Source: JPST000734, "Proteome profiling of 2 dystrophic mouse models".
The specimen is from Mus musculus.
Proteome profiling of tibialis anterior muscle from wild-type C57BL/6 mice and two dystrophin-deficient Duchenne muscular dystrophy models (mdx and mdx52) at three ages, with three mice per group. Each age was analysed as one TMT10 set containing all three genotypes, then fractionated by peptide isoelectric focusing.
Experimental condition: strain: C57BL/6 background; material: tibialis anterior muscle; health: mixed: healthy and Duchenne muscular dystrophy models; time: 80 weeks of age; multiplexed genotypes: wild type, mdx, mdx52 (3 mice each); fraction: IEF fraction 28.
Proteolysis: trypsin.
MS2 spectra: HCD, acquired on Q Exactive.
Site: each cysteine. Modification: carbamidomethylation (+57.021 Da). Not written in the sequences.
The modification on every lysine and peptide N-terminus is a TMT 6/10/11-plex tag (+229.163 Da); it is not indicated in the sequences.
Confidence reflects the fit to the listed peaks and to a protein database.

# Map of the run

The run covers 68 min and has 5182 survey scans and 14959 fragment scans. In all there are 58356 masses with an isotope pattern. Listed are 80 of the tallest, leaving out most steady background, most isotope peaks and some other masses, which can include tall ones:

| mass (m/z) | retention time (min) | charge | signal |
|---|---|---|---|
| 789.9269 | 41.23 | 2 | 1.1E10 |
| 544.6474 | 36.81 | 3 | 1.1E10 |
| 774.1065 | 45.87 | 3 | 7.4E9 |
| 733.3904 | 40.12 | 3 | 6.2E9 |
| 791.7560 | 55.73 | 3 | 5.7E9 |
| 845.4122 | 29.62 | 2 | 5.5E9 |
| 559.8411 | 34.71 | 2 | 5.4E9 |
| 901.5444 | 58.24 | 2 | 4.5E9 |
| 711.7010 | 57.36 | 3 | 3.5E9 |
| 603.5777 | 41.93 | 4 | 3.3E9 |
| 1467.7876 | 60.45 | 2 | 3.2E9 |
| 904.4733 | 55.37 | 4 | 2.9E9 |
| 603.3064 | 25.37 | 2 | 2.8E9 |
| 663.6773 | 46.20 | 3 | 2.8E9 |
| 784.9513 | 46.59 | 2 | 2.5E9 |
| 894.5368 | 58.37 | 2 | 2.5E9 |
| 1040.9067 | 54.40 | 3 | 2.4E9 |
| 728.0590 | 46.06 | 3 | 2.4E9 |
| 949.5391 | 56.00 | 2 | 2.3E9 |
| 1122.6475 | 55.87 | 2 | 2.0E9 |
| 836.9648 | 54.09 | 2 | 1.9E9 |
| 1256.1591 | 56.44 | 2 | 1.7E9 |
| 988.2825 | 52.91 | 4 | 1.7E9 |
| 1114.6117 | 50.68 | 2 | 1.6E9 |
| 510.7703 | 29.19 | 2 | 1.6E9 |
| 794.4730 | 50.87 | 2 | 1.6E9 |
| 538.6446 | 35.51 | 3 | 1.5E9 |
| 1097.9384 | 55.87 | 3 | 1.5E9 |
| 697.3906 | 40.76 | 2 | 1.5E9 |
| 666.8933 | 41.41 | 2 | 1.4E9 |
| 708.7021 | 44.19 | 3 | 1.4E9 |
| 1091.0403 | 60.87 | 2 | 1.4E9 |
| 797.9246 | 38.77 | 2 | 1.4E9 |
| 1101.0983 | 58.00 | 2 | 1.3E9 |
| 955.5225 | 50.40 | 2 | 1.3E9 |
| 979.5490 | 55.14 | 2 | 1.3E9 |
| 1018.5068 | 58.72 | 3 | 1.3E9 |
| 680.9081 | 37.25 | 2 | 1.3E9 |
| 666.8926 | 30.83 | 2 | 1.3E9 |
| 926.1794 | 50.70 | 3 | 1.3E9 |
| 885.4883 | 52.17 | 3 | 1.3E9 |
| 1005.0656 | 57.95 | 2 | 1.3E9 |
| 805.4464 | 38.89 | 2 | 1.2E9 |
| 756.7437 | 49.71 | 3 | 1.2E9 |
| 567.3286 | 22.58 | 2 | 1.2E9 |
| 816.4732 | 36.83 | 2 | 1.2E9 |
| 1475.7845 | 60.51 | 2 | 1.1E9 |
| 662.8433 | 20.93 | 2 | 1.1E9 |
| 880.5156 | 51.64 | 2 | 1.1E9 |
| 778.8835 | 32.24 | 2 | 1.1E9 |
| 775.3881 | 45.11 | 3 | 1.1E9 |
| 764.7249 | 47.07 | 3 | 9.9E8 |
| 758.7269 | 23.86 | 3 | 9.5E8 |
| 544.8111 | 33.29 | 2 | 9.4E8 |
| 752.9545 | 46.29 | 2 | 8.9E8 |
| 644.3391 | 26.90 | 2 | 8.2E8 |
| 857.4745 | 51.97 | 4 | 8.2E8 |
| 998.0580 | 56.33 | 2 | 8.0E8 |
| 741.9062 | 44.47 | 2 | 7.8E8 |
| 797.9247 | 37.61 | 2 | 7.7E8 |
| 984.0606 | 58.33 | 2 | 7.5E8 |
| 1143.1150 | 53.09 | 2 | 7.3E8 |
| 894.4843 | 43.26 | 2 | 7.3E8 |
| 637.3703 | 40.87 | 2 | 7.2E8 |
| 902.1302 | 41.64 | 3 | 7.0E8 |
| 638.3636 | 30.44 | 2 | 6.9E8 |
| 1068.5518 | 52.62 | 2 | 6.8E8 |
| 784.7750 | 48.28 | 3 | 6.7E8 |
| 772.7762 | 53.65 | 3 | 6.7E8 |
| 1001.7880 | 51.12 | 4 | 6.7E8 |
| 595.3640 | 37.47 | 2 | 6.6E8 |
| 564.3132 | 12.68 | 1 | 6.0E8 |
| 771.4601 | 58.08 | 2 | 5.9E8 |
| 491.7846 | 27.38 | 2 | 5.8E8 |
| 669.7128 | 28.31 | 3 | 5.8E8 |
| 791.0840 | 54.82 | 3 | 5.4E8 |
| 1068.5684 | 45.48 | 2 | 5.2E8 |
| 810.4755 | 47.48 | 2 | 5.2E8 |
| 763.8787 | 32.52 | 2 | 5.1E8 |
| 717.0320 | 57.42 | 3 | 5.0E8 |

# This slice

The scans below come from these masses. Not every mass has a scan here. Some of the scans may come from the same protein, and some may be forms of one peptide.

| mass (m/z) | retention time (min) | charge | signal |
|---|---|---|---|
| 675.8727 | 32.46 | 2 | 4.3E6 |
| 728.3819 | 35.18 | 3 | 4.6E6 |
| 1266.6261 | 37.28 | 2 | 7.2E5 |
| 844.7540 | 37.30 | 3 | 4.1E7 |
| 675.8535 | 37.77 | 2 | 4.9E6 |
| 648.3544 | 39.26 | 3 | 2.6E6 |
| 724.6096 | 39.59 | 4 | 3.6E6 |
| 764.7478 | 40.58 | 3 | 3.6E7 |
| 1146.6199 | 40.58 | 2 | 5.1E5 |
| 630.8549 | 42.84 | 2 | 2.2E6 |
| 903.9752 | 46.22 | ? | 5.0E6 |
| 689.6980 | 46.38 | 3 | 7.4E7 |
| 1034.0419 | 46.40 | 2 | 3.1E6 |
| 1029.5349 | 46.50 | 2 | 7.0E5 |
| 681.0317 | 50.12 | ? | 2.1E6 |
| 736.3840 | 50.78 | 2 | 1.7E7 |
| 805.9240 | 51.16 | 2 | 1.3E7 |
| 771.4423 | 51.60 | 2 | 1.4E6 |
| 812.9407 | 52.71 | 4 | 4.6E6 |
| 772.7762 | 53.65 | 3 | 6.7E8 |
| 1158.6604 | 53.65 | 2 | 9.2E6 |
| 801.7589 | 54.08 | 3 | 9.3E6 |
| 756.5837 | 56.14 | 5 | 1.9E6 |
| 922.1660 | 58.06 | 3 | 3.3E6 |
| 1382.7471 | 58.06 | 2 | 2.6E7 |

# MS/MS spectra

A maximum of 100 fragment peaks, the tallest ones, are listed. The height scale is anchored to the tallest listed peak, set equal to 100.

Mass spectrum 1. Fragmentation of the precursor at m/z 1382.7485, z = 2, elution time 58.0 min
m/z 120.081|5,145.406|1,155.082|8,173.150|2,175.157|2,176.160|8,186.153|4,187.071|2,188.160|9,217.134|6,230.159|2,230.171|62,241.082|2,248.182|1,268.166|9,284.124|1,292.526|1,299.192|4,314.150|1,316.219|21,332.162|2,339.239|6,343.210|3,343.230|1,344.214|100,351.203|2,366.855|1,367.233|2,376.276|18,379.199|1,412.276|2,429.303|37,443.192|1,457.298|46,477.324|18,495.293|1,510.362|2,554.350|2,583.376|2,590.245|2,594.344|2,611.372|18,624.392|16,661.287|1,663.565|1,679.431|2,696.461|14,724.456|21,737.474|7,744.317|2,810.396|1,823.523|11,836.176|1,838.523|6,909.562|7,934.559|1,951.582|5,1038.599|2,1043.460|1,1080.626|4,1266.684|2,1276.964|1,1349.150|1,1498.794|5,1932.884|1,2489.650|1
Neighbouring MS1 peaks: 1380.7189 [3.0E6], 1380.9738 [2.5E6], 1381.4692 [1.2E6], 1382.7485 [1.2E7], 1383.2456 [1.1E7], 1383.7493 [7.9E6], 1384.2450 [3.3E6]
Shortlist:
#1 NLPGLVQEGEPFSEEATLFTK, 99%
Ion assignments:
y1 376.276
y2 477.324
y3 624.392
y4 737.474
y5 838.523
y6 909.562
y7 1038.599
y11 1498.794
b1 344.214
b2 457.298
b3 554.350
b4 611.372
b5 724.456
b6 823.523
b7 951.582
b8 1080.626
b10 1266.684
b4-NH3 594.344
b7-NH3 934.559
a1 316.219
a2 429.303
a4 583.376
a5 696.461
int. PG 155.082
int. EG 187.071
int. LPG 268.166
int. GEP 284.124
int. PFS-H2O 314.150
int. PFS 332.162
int. PGLV 367.233
int. PGLVQ 495.293
int. PFSEE 590.245
int. PFSEEA 661.287
immonium F 120.081
intact tag 230.171

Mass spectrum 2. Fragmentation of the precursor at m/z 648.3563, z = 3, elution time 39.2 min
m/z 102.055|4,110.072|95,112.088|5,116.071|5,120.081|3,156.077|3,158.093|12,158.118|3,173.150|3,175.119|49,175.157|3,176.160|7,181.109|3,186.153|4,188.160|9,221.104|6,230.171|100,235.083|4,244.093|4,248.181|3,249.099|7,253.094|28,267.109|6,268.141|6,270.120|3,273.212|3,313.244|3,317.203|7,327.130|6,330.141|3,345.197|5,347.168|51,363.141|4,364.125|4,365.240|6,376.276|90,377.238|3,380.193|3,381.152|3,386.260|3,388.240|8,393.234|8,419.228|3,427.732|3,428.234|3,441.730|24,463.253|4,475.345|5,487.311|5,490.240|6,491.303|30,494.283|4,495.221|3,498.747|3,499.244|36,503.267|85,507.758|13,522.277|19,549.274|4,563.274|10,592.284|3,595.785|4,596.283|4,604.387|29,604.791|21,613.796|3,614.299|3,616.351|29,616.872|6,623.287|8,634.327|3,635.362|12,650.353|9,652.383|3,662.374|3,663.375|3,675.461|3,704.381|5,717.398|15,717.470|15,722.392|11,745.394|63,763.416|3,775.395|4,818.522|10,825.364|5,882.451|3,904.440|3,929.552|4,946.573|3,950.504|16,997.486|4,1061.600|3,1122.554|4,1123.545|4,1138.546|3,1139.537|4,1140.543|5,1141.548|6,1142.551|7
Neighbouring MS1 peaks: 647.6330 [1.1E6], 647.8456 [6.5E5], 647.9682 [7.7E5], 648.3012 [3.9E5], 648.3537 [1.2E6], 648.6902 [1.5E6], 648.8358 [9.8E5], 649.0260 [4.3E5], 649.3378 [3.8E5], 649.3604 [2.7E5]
Shortlist:
#1 SADLEHDQTLLDK, 99%
Ion assignments:
y1 376.276
y2 491.303
y3 604.387
y4 717.470
y5 818.522
y6 946.573
y7 1061.600
b1 317.203
b2 388.240
b3 503.267
b4 616.351
b5 745.394
b6 882.451
b6(2+) 441.730
b7 997.486
b7(2+) 499.244
b8(2+) 563.274
b9(2+) 613.796
y6-NH3 929.552
b7-H2O(2+) 490.240
b9-H2O(2+) 604.791
b12-H2O(2+) 775.395
a5 717.398
int. DQ 244.093
int. EH-H2O 249.099
int. HD 253.094
int. EH 267.109
int. LEH 380.193
int. HDQ 381.152
int. DLEH 495.221
immonium E 102.055
immonium H 110.072
intact tag 230.171
b9(2+) isotope 614.299

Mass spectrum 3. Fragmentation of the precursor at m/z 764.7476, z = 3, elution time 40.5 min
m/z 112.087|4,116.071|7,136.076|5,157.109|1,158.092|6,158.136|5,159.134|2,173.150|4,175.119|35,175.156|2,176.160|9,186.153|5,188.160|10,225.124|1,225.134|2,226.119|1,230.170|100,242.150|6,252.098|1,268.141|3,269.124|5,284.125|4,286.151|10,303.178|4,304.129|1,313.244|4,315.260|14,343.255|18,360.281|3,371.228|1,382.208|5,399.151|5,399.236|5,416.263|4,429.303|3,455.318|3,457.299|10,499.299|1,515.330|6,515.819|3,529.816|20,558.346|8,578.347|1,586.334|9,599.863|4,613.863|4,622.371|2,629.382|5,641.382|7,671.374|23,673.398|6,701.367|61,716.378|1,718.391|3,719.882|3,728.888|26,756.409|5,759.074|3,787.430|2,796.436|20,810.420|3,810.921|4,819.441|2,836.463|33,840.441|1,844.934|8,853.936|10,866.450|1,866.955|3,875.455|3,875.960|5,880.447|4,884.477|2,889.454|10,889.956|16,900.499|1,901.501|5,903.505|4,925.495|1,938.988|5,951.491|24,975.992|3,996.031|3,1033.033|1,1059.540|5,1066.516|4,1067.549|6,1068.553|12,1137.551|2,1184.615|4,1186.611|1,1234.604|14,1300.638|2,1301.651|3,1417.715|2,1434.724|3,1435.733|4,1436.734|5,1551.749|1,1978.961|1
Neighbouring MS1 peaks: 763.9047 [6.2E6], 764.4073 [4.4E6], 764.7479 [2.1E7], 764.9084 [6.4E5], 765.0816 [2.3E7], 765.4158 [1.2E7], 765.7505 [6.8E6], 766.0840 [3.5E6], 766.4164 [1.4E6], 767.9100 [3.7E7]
Shortlist:
#1 LNEDKPADDYSAVLQR, 99%
Ion assignments:
y1 175.119
y2 303.178
y3 416.263
y4 515.330
y6 673.398
y7 836.463
y8 951.491
y9 1066.516
y10 1137.551
y11 1234.604
y12(2+) 796.436
b1 343.255
b2 457.299
b3 586.334
b4 701.367
b5(2+) 529.816
b6(2+) 578.347
b7(2+) 613.863
b8(2+) 671.374
b9(2+) 728.888
b10(2+) 810.420
b11(2+) 853.936
b12(2+) 889.454
b13(2+) 938.988
y1-H2O 157.109
y1-NH3 158.092
y2-NH3 286.151
y3-NH3 399.236
y7-NH3 819.441
y12-H2O(2+) 787.430
b9-H2O(2+) 719.882
b11-H2O(2+) 844.934
b12-H2O(2+) 880.447
a1 315.260
a2 429.303
a3 558.346
precursor-NH3(3+) 759.074
int. LQ 242.150
int. PAD 284.125
int. SAVL 371.228
int. PADD 399.151
int. KP 455.318
int. DKPA 641.382
int. NEDK 716.378
immonium R-NH3 112.087
immonium Y 136.076
intact tag 230.170
b10(2+) isotope 810.921
b12(2+) isotope 889.956

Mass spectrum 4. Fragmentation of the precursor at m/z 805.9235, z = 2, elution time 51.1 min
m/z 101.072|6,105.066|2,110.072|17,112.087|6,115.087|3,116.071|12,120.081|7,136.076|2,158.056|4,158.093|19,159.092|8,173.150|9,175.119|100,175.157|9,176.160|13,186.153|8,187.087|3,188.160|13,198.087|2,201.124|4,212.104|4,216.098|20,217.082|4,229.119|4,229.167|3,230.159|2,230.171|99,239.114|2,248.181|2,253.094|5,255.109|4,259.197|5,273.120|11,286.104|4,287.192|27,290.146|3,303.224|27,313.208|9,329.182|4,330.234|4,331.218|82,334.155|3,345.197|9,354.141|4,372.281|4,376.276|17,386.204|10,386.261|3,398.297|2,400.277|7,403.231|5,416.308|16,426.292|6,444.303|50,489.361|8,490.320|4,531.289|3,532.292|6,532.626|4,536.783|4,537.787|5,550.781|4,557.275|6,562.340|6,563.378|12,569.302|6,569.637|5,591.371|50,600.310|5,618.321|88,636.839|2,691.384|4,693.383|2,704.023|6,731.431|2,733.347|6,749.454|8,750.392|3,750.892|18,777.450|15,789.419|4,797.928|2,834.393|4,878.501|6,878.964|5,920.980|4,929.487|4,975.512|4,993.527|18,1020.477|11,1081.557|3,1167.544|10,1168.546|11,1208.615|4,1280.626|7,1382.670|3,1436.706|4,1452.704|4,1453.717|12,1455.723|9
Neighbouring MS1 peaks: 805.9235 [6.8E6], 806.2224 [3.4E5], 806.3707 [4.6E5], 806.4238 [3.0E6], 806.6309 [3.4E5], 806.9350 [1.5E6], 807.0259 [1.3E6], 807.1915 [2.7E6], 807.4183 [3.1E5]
Shortlist:
#1 TIFWTDSQLDR, 99%
Ion assignments:
y1 175.119
y2 290.146
y3 403.231
y4 531.289
y5 618.321
y6 733.347
y7 834.393
y8 1020.477
y9 1167.544
y10 1280.626
b1 331.218
b2 444.303
b3 591.371
b4 777.450
b5 878.501
b6 993.527
b8 1208.615
y1-NH3 158.093
y2-NH3 273.120
y3-NH3 386.204
y5-H2O 600.310
b2-H2O 426.292
b6-H2O 975.512
a1 303.224
a2 416.308
a3 563.378
a4 749.454
int. SQ-H2O 198.087
int. LD-CO 201.124
int. SQ 216.098
int. TD 217.082
int. LD 229.119
int. SQL 329.182
int. FW 334.155
immonium Q 101.072
immonium R-NH3 112.087
immonium F 120.081
immonium W 159.092
intact tag 230.171
y9 isotope 1168.546

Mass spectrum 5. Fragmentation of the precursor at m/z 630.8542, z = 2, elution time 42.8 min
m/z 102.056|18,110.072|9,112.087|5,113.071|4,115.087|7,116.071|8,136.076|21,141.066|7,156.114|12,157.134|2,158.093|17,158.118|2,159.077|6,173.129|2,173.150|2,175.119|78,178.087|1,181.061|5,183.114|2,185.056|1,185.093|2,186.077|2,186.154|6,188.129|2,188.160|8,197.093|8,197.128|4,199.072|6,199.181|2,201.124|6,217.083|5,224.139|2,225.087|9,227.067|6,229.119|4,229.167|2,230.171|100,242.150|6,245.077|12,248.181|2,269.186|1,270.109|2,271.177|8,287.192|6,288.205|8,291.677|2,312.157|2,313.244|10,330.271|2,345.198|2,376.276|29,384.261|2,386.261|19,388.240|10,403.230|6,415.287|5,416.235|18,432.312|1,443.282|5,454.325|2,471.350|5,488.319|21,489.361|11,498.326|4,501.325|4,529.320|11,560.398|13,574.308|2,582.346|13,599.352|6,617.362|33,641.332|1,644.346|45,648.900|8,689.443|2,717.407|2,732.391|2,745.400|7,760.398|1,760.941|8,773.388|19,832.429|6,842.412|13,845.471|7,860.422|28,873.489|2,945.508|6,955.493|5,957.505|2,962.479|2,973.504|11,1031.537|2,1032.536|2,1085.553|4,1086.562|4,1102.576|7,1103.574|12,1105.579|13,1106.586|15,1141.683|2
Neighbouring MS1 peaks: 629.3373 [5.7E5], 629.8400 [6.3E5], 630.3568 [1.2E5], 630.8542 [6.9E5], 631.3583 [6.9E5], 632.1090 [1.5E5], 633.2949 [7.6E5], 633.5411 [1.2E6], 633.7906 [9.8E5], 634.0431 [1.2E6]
Shortlist:
#1 GELDESLLR, 99%
Ion assignments:
y1 175.119
y2 288.205
y4 488.319
y5 617.362
y6 732.391
y7 845.471
b1 287.192
b2 416.235
b3 529.320
b4 644.346
b5 773.388
b6 860.422
b7 973.504
y1-NH3 158.093
y2-NH3 271.177
y3-NH3 384.261
y5-H2O 599.352
b6-H2O 842.412
b7-H2O 955.493
a2 388.240
a3 501.325
a5 745.400
a6 832.429
a7 945.508
immonium E 102.056
immonium R-NH3 112.087
intact tag 230.171

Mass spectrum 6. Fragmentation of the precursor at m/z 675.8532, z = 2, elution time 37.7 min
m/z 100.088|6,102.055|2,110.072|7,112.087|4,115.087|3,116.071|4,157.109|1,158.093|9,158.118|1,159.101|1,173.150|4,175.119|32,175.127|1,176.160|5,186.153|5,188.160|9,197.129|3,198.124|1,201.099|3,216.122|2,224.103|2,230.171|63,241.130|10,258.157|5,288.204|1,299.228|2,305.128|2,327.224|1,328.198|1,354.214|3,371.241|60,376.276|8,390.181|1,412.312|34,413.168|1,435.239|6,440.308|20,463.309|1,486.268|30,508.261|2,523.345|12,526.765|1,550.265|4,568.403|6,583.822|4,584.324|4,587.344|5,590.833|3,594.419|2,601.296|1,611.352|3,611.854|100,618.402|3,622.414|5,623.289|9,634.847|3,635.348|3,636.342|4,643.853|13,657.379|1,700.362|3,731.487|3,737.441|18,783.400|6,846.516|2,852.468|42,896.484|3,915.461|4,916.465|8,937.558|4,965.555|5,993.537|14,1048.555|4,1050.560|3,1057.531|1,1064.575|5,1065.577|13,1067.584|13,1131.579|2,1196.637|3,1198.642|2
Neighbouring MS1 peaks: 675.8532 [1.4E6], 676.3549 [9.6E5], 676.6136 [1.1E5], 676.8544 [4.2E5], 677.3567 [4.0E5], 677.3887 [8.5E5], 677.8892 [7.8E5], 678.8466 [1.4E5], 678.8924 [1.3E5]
Shortlist:
#1 PIM[+15.9949]VDDIM[+15.9949]R, 99%
Ion assignments:
y1 175.119
y3 435.239
y4 550.265
b1 327.224
b2 440.308
b3 587.344
b6 916.465
y1-H2O 157.109
y1-NH3 158.093
y2-CH4SO 258.157
y2-NH3 305.128
y3-CH4SO 371.241
y4-CH4SO 486.268
y5-CH4SO 601.296
y6-CH4SO 700.362
b3-CH4SO 523.345
b4-CH4SO 622.414
b5-CH4SO 737.441
b6-CH4SO 852.468
b7-CH4SO 965.555
a1 299.228
a2 412.312
precursor-CH4SO(2+) 643.853
immonium R-NH3 112.087
intact tag 230.171

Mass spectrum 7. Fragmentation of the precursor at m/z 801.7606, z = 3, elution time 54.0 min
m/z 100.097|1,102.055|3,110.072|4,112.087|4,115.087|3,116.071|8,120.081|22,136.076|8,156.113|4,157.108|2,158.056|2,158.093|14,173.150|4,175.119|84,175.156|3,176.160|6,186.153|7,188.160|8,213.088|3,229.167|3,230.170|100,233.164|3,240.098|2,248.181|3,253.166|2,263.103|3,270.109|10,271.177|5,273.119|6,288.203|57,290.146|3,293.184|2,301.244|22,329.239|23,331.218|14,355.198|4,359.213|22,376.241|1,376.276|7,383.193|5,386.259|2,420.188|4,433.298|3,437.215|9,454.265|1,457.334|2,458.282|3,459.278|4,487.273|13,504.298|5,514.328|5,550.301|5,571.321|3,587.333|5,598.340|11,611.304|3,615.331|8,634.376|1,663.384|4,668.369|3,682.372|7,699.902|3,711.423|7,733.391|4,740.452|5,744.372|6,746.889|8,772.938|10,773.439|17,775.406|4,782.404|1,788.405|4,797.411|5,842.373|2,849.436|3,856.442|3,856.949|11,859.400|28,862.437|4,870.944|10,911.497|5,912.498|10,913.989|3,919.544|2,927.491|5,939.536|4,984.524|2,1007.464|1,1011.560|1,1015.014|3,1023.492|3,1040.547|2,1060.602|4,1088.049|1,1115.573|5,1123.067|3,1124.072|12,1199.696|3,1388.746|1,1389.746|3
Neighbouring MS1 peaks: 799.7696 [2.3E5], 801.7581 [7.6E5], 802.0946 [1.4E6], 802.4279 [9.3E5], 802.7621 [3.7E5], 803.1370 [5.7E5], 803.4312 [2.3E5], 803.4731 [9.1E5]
Shortlist:
#1 EQQEDFKETFLLFDR, 75%
Ion assignments:
y1 175.119
y2 290.146
y3 437.215
y4 550.301
y5 663.384
y7 911.497
y8 1040.547
y10(2+) 772.938
b1 359.213
b2 487.273
b3 615.331
b4 744.372
b5 859.400
b7(2+) 682.372
b8(2+) 746.889
b9(2+) 797.411
b10(2+) 870.944
b11(2+) 927.491
y1-H2O 157.108
y1-NH3 158.093
y2-NH3 273.119
y3-NH3 420.188
b5-NH3 842.373
b9-H2O(2+) 788.405
b10-NH3(2+) 862.437
a1 331.218
a2 459.278
a3 587.333
int. FKE 634.376
immonium E 102.055
immonium R-NH3 112.087
immonium F 120.081
intact tag 230.170
y10(2+) isotope 773.439

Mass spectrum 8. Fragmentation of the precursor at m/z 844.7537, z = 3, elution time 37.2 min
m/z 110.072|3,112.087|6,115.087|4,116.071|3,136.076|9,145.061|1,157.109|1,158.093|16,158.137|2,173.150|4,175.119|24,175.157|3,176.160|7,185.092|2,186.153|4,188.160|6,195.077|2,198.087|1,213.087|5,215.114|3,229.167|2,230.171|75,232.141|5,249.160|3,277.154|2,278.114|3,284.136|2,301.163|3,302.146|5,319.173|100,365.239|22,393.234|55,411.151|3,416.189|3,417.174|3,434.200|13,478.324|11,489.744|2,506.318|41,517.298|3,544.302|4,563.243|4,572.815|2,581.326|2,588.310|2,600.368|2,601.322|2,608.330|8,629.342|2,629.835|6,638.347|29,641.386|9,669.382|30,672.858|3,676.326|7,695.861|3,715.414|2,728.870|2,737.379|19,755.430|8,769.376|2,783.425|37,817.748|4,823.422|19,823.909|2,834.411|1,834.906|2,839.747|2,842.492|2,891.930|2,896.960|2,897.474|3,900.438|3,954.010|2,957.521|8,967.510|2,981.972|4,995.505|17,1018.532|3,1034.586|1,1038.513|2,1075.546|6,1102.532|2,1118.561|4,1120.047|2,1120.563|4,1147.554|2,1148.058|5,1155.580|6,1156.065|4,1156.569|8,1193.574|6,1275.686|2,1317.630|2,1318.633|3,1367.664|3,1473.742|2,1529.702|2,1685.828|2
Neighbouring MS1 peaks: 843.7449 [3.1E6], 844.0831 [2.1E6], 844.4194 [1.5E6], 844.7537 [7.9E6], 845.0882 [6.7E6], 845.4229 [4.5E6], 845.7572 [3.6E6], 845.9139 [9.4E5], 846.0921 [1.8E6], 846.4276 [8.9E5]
Shortlist:
#1 YLYNPDM[+15.9949]DNQKLEDSGR, 99%
Ion assignments:
y1 175.119
y2 232.141
y3 319.173
y4 434.200
y5 563.243
y6 676.326
y7(2+) 517.298
y8(2+) 581.326
y9 1275.686
y9(2+) 638.347
y10(2+) 695.861
y11(2+) 769.376
b1 393.234
b2 506.318
b3 669.382
b4 783.425
b6 995.505
y1-H2O 157.109
y1-NH3 158.093
y2-NH3 215.114
y3-H2O 301.163
y3-NH3 302.146
y4-H2O 416.189
y4-NH3 417.174
y8-NH3(2+) 572.815
y9-H2O(2+) 629.342
y9-NH3(2+) 629.835
y11-CH4SO 1473.742
y11-CH4SO(2+) 737.379
y13-CH4SO 1685.828
b8-CH4SO 1193.574
a1 365.239
a2 478.324
a3 641.386
a4 755.430
a6 967.510
precursor-CH4SO(3+) 823.422
int. SG 145.061
int. PD-CO 185.092
int. PD 213.087
int. LY-CO 249.160
int. LY 277.154
int. YN 278.114
int. NQK 600.368
immonium R-NH3 112.087
immonium Y 136.076
intact tag 230.171

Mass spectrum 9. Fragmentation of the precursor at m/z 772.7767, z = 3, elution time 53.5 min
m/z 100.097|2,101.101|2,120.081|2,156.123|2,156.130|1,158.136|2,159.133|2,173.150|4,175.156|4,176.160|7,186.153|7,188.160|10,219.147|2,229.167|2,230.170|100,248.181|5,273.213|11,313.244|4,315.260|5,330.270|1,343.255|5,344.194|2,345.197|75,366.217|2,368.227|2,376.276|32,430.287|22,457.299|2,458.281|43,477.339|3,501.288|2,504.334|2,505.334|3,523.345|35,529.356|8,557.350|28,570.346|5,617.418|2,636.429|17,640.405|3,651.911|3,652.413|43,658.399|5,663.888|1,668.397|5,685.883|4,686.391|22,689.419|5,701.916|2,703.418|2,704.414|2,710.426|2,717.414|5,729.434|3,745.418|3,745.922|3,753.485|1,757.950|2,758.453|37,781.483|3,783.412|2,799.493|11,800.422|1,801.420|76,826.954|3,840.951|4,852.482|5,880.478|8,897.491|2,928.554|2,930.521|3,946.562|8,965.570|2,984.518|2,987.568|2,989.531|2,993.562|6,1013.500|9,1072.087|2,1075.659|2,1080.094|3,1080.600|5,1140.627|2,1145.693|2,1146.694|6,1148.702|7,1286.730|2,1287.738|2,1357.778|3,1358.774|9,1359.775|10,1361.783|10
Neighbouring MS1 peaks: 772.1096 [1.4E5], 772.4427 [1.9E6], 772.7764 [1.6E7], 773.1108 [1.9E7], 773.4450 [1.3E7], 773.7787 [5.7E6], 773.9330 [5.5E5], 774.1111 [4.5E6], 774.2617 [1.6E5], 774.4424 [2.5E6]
Shortlist:
#1 DIVEDPDKFYIFK, 99%
Ion assignments:
y1 376.276
y2 523.345
y3 636.429
y4 799.493
y5 946.562
y6(2+) 652.413
y8(2+) 758.453
b1 345.197
b2 458.281
b3 557.350
b4 686.391
b5 801.420
b7 1013.500
b8(2+) 685.883
b10(2+) 840.951
b11(2+) 897.491
y2-H2O 505.334
y4-H2O 781.483
b5-H2O 783.412
a2 430.287
a3 529.356
a4 658.399
int. PDK 570.346
int. KFY 668.397
int. PDKF 717.414
int. PDKFY 880.478
int. PDKFYI 993.562
immonium F 120.081
intact tag 230.170

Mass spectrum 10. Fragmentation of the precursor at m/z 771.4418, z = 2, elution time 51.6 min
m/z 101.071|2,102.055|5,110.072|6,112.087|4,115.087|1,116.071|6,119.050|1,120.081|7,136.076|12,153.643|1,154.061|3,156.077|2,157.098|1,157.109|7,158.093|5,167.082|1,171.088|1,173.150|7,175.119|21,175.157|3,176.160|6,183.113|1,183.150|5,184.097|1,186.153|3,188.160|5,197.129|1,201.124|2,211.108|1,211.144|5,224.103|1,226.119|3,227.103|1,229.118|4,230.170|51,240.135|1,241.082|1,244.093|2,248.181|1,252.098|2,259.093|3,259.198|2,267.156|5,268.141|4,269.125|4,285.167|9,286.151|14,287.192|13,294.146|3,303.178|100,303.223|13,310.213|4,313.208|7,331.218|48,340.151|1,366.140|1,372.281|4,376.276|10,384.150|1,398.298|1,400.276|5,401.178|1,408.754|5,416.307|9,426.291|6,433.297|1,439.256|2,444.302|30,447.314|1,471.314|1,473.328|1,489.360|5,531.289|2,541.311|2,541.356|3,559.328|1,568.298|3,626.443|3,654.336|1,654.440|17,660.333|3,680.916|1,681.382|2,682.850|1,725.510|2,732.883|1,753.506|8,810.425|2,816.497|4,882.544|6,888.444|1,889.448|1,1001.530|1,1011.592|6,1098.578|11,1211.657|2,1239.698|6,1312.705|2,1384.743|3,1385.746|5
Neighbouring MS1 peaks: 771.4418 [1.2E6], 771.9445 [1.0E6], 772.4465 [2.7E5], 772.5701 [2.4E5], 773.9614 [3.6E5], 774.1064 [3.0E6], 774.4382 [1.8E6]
Shortlist:
#1 TLPLVEEIDQR, 99%
Ion assignments:
y1 175.119
y2 303.178
y4 531.289
y5 660.333
y7 888.444
y8 1001.530
y9 1098.578
y10 1211.657
b1 331.218
b2 444.302
b3 541.356
b4 654.440
b5 753.506
b6 882.544
b7 1011.592
b9 1239.698
y1-H2O 157.109
y1-NH3 158.093
y2-H2O 285.167
y2-NH3 286.151
y3-NH3 401.178
b2-H2O 426.291
a1 303.223
a2 416.307
a4 626.443
a5 725.510
int. LP-CO 183.150
int. VE-CO 201.124
int. VE-H2O 211.108
int. LP 211.144
int. VE 229.118
int. EE-H2O 241.082
int. DQ 244.093
int. EE 259.093
int. PLV 310.213
int. PLVE 439.256
int. PLVEE 568.298
int. PLVEEI 681.382
immonium Q 101.071
immonium E 102.055
immonium R-NH3 112.087
intact tag 230.170

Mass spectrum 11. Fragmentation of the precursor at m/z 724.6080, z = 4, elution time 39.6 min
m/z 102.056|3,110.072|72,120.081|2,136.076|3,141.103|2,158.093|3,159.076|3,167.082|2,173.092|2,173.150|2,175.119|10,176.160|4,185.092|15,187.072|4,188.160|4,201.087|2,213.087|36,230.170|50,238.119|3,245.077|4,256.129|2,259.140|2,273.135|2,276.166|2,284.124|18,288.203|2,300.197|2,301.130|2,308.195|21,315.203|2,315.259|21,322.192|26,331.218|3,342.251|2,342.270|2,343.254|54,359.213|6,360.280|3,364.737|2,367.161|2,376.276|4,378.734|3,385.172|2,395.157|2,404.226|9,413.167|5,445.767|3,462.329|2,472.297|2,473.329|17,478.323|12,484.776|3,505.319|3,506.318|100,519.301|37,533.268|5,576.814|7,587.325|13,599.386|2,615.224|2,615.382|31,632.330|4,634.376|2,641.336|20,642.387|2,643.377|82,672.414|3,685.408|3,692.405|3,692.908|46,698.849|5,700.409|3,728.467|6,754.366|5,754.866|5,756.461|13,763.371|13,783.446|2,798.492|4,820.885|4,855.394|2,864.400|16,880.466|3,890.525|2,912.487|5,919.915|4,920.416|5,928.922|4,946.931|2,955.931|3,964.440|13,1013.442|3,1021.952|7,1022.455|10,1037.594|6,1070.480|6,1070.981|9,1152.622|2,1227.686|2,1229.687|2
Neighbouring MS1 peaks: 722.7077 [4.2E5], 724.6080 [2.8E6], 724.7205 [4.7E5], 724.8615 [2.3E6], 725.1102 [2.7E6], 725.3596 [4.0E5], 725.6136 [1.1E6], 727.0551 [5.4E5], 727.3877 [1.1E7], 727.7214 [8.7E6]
Shortlist:
#1 IYHLPDAESDEDEDFKEQTR, 99%
Ion assignments:
y1 175.119
y2 276.166
y3 404.226
y4 533.268
y5 890.525
y5(2+) 445.767
y6 1037.594
y6(2+) 519.301
y7 1152.622
y7(2+) 576.814
y8(2+) 641.336
y9(2+) 698.849
y10(2+) 763.371
y11(2+) 820.885
y12(2+) 864.400
y13(2+) 928.922
y14(2+) 964.440
y15(2+) 1021.952
y16(2+) 1070.480
b1 343.254
b2 506.318
b3 643.377
b3(2+) 322.192
b4 756.461
b4(2+) 378.734
b6(2+) 484.776
y1-NH3 158.093
y2-NH3 259.140
y8-H2O(2+) 632.330
y10-H2O(2+) 754.366
y12-H2O(2+) 855.394
y13-H2O(2+) 919.915
y13-NH3(2+) 920.416
y14-NH3(2+) 955.931
y15-NH3(2+) 1013.442
a1 315.259
a2 478.323
a3 615.382
a4 728.467
int. DA-CO 159.076
int. AE-CO 173.092
int. PD-CO 185.092
int. DA 187.072
int. AE 201.087
int. PD 213.087
int. DE 245.077
int. YH-CO 273.135
int. PDA 284.124
int. YH 301.130
int. PDAE 413.167
int. PDAESD 615.224
int. FKE 634.376
immonium E 102.056
immonium H 110.072
immonium F 120.081
immonium Y 136.076
intact tag 230.170
y10-H2O(2+) isotope 754.866
y15(2+) isotope 1022.455
y16(2+) isotope 1070.981

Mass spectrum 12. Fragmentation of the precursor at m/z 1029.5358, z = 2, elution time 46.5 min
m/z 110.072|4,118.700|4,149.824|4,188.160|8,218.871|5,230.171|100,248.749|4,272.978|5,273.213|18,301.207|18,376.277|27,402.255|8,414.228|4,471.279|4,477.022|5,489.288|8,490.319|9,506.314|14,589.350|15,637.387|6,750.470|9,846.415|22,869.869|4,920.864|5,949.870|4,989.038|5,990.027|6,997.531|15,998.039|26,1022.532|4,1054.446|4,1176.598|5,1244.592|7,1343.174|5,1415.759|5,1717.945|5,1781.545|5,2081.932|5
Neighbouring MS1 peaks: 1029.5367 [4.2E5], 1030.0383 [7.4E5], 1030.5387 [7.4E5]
Shortlist:
#1 ATSQGGDLM[+15.9949]SDLFNK, 99%
Ion assignments:
y1 376.277
y2 490.319
y3 637.387
y4 750.470
b1 301.207
b2 402.255
b3 489.288
b7 846.415
b3-H2O 471.279
b11-CH4SO 1244.592
a1 273.213
precursor-CH4SO(2+) 997.531
intact tag 230.171
precursor-CH4SO(2+) isotope 998.039

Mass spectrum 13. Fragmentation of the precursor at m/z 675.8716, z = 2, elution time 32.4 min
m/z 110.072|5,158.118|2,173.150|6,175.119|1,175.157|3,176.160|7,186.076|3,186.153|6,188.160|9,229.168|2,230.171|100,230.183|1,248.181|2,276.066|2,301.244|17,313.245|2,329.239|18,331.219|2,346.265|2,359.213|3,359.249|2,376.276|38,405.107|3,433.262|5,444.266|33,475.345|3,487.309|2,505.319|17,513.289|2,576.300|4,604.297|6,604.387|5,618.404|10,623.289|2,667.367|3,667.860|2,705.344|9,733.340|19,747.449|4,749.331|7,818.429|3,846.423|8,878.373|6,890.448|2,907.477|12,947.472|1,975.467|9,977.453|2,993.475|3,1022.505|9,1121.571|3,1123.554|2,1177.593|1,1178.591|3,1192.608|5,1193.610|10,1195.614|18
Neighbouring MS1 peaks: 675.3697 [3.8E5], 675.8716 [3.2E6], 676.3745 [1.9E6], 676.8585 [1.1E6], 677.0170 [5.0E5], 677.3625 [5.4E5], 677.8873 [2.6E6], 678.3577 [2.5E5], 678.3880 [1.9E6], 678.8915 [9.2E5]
Shortlist:
#1 VDCEIEK, 99%
Ion assignments:
y1 376.276
y2 505.319
y3 618.404
y4 747.449
y5 907.477
y6 1022.505
b1 329.239
b2 444.266
b3 604.297
b4 733.340
b5 846.423
b6 975.467
y1-NH3 359.249
y2-H2O 487.309
y5-NH3 890.448
a1 301.244
a3 576.300
a4 705.344
a5 818.429
a6 947.472
int. DC 276.066
int. DCE 405.107
intact tag 230.171

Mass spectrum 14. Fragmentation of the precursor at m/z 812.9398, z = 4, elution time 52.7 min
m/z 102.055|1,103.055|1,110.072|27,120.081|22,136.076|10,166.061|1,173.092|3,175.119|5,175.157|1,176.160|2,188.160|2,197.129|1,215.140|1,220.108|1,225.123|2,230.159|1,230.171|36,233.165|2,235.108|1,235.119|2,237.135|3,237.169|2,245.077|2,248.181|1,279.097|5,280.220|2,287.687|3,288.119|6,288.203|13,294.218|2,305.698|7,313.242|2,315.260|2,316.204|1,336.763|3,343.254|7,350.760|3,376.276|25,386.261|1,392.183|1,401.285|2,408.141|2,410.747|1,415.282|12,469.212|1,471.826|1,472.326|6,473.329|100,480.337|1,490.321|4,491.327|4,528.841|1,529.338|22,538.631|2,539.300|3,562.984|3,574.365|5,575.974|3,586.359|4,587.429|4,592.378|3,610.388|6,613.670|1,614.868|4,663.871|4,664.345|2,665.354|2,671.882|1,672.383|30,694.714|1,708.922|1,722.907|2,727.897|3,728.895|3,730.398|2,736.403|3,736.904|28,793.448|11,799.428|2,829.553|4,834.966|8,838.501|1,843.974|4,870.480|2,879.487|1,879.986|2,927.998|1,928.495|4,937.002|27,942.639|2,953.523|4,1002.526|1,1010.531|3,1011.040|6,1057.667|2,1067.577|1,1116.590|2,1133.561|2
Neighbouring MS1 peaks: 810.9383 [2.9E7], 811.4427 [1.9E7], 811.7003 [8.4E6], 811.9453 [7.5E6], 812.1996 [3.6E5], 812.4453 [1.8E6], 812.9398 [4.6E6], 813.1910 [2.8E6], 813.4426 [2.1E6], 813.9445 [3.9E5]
Shortlist:
#1 KIEIDNGDELTADFLYDEVHPK, 99%
Ion assignments:
y1 376.276
y2 473.329
y2(2+) 237.169
y3 610.388
y3(2+) 305.698
y5 838.501
y6 953.523
y7 1116.590
b1 587.429
b1(2+) 294.218
b2(2+) 350.760
b3 829.553
b3(2+) 415.282
b4 942.639
b4(2+) 471.826
b5 1057.667
b5(2+) 529.338
b6(2+) 586.359
b7(2+) 614.868
b8(2+) 672.383
b9(2+) 736.904
b10(2+) 793.448
b11(2+) 843.974
b12(2+) 879.487
b13(2+) 937.002
b14(2+) 1010.531
y3-H2O 592.378
y5-H2O(2+) 410.747
b8-NH3(2+) 663.871
b9-H2O(2+) 727.897
b11-H2O(2+) 834.966
b12-H2O(2+) 870.480
b13-H2O(2+) 927.998
b13-NH3(2+) 928.495
int. TA 173.092
int. LT-H2O 197.129
int. LT 215.140
int. HP 235.119
int. VH 237.135
int. DE 245.077
int. YD 279.097
int. TAD 288.119
int. LYD 392.183
int. YDE 408.141
immonium E 102.055
immonium H 110.072
immonium F 120.081
immonium Y 136.076
intact tag 230.171
b12(2+) isotope 879.986
b14(2+) isotope 1011.040

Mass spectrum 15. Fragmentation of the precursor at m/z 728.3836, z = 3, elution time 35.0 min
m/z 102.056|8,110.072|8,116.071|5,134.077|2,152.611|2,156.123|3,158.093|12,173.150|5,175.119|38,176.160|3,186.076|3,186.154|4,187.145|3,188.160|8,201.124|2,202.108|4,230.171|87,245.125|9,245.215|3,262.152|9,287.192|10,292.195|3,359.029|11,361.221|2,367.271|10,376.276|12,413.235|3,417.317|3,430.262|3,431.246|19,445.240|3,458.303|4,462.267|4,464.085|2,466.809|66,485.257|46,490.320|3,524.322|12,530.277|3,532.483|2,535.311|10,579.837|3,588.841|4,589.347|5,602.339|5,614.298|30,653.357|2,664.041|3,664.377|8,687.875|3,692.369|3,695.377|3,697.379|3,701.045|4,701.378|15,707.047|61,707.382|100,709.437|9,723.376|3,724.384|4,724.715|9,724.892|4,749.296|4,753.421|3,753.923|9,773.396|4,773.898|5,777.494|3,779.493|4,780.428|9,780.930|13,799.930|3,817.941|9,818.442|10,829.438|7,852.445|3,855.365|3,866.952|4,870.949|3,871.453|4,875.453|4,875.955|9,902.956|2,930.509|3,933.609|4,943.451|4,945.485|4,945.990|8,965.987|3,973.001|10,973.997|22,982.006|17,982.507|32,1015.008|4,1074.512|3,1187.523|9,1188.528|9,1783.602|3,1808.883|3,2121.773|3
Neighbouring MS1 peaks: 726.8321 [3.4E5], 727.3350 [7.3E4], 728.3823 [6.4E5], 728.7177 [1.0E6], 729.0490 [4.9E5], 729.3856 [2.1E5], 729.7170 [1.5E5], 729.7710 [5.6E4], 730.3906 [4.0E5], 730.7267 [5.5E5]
Shortlist:
#1 GM[+15.9949]DELSEEDKLTVSR, 99%
Ion assignments:
y1 175.119
y2 262.152
y3 361.221
y4 462.267
y6(2+) 466.809
y7(2+) 524.322
y8(2+) 588.841
y9(2+) 653.357
y11(2+) 753.421
y12(2+) 817.941
y13(2+) 875.453
b1 287.192
y1-NH3 158.093
y2-NH3 245.125
y4-NH3 445.240
y8-H2O(2+) 579.837
y10-H2O(2+) 687.875
y13-NH3(2+) 866.952
b3-CH4SO 485.257
b4-CH4SO 614.298
b7-CH4SO 943.451
b9-CH4SO 1187.523
b12-H2O(2+) 902.956
precursor-CH4SO(3+) 707.047
int. EDK 602.339
immonium E 102.056
intact tag 230.171
y8(2+) isotope 589.347
precursor-CH4SO(3+) isotope 707.382
y12(2+) isotope 818.442
b9-CH4SO isotope 1188.528

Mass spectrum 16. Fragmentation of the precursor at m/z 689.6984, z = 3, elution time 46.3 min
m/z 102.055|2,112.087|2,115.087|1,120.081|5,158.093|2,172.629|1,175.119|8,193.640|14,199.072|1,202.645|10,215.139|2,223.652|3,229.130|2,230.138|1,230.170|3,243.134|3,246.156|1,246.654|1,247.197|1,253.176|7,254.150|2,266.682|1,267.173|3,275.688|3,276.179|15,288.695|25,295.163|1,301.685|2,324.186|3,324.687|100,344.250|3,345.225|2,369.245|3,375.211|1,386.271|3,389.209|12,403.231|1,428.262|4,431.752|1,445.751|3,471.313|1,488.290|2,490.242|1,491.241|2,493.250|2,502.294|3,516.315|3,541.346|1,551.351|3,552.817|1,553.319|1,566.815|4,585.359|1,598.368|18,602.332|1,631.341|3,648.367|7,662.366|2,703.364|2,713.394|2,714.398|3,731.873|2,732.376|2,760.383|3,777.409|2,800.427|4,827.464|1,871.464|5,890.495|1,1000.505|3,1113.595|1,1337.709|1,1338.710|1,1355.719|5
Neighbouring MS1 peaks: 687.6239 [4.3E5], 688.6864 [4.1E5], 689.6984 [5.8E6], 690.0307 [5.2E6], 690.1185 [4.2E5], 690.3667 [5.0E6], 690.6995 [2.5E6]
Shortlist:
#1 RFDEILEASDGIM[+15.9949]VAR, 98%
Ion assignments:
y1 175.119
y2 246.156
y3 345.225
y6 662.366
b1 386.271
b1(2+) 193.640
b2(2+) 267.173
b3 648.367
b3(2+) 324.687
b4 777.409
b4(2+) 389.209
b5 890.495
b5(2+) 445.751
b6(2+) 502.294
b7(2+) 566.815
b8(2+) 602.332
b10(2+) 703.364
b11(2+) 731.873
y1-NH3 158.093
y2-NH3 229.130
y4-CH4SO 428.262
y5-CH4SO 541.346
y6-CH4SO 598.368
y7-CH4SO 713.394
y8-CH4SO 800.427
y9-CH4SO 871.464
y10-CH4SO 1000.505
y11-CH4SO 1113.595
y13-CH4SO 1355.719
b2-NH3 516.315
b3-NH3 631.341
b4-NH3 760.383
int. EI-CO 215.139
int. EI 243.134
immonium E 102.055
immonium R-NH3 112.087
immonium F 120.081
intact tag 230.170
b11(2+) isotope 732.376

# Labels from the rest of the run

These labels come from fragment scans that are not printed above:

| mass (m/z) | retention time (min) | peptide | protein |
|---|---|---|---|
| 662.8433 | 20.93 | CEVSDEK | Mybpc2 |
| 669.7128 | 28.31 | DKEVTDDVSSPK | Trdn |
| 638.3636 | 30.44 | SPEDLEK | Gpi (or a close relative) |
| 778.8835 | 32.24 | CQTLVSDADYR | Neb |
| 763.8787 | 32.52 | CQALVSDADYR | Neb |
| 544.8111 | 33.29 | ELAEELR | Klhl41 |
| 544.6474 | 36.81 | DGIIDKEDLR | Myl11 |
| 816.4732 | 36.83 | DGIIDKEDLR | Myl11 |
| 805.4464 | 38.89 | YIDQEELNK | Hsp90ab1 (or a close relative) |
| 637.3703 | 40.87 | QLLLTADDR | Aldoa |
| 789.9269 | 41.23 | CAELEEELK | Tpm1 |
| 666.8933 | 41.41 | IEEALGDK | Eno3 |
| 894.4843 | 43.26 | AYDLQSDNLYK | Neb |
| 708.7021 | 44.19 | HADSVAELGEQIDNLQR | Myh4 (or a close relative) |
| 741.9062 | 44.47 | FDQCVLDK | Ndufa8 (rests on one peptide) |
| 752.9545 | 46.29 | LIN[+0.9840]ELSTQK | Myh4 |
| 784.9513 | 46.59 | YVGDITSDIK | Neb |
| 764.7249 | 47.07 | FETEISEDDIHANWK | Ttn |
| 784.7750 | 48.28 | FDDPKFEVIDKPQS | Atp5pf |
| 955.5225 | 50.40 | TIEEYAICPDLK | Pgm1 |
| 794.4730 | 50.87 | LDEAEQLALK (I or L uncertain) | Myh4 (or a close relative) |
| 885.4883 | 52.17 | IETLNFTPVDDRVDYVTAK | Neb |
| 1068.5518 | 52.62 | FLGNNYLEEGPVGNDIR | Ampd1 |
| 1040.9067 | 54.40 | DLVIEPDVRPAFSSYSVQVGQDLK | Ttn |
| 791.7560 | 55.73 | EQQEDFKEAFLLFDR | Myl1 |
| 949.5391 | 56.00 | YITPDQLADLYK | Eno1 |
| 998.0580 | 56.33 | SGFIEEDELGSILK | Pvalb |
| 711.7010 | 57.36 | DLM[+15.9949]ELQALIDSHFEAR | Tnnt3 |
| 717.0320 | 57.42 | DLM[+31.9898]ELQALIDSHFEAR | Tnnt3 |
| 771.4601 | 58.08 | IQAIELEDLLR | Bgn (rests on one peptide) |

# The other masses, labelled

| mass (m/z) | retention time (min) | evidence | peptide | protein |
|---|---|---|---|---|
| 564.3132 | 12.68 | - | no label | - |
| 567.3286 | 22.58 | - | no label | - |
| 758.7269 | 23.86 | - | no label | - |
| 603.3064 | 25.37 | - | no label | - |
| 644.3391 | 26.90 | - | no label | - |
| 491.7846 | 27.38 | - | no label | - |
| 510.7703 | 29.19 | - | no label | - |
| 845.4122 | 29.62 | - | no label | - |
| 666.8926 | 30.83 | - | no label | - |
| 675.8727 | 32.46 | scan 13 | VDCEIEK | Col6a6 |
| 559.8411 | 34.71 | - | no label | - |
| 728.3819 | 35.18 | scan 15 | GM[+15.9949]DELSEEDKLTVSR | Atp5f1b |
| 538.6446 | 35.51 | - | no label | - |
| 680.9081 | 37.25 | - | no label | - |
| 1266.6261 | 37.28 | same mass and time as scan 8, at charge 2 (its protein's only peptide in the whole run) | YLYNPDM[+15.9949]DNQKLEDSGR | Art3 (rests on one peptide) |
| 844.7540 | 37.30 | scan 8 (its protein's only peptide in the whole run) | YLYNPDM[+15.9949]DNQKLEDSGR | Art3 (rests on one peptide) |
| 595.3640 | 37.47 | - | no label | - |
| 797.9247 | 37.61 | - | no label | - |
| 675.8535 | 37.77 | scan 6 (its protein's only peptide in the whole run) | PIM[+15.9949]VDDIM[+15.9949]R | Protein C19orf12 homolog (Q8WUR0) (rests on one peptide) |
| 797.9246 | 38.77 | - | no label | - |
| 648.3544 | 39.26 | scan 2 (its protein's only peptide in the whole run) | SADLEHDQTLLDK | Clasp1 (rests on one peptide) |
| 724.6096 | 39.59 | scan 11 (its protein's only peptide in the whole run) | IYHLPDAESDEDEDFKEQTR | Septin2 (rests on one peptide) |
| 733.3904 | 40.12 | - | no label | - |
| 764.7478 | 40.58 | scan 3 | LNEDKPADDYSAVLQR | Srl |
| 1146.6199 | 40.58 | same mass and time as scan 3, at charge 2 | LNEDKPADDYSAVLQR | Srl |
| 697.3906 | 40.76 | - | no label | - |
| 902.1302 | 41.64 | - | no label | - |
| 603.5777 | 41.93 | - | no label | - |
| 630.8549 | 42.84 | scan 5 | GELDESLLR | Myom1 |
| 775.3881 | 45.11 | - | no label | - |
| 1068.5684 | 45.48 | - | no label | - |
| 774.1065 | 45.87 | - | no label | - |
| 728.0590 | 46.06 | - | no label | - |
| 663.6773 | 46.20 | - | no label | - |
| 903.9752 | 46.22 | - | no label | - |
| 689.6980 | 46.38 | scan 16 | RFDEILEASDGIM[+15.9949]VAR | Pkm |
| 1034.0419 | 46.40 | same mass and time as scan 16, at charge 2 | RFDEILEASDGIM[+15.9949]VAR | Pkm |
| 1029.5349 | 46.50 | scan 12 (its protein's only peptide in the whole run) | ATSQGGDLM[+15.9949]SDLFNK | Washc1 (rests on one peptide) |
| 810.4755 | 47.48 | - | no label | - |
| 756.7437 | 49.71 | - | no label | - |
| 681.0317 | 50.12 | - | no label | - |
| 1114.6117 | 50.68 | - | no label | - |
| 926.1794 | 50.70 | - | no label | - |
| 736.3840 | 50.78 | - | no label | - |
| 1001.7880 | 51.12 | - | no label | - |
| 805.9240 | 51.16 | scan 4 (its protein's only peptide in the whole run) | TIFWTDSQLDR | Nid1 (rests on one peptide) |
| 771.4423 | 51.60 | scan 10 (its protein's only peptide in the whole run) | TLPLVEEIDQR | Ficd (rests on one peptide) |
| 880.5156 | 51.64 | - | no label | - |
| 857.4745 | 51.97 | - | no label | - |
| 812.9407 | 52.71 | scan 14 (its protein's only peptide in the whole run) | KIEIDNGDELTADFLYDEVHPK | Twf1 (rests on one peptide) |
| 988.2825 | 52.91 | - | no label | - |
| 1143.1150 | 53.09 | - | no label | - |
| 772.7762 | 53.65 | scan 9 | DIVEDPDKFYIFK | Srl |
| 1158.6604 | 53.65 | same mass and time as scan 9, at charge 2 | DIVEDPDKFYIFK | Srl |
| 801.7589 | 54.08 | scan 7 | EQQEDFKETFLLFDR (uncertain) | - |
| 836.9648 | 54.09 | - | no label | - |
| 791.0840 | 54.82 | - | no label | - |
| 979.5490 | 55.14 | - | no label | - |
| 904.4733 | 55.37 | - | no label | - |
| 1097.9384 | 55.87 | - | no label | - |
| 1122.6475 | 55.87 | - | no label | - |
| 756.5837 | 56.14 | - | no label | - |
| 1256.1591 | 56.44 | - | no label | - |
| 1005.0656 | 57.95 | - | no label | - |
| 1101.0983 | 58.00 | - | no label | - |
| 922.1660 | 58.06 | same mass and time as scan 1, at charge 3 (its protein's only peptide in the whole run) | NLPGLVQEGEPFSEEATLFTK | Snd1 (rests on one peptide) |
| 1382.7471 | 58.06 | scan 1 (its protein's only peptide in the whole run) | NLPGLVQEGEPFSEEATLFTK | Snd1 (rests on one peptide) |
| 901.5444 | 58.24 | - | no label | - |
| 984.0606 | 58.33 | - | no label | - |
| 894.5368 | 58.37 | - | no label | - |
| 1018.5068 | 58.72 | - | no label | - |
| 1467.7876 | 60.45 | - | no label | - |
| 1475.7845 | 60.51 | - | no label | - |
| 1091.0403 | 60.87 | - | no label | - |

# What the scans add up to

- Scans 3 and 9: 2 peptides of Sarcalumenin (Srl, Q7TQ48). These scans cover residues 43-58 and 369-381 of its 472 residues.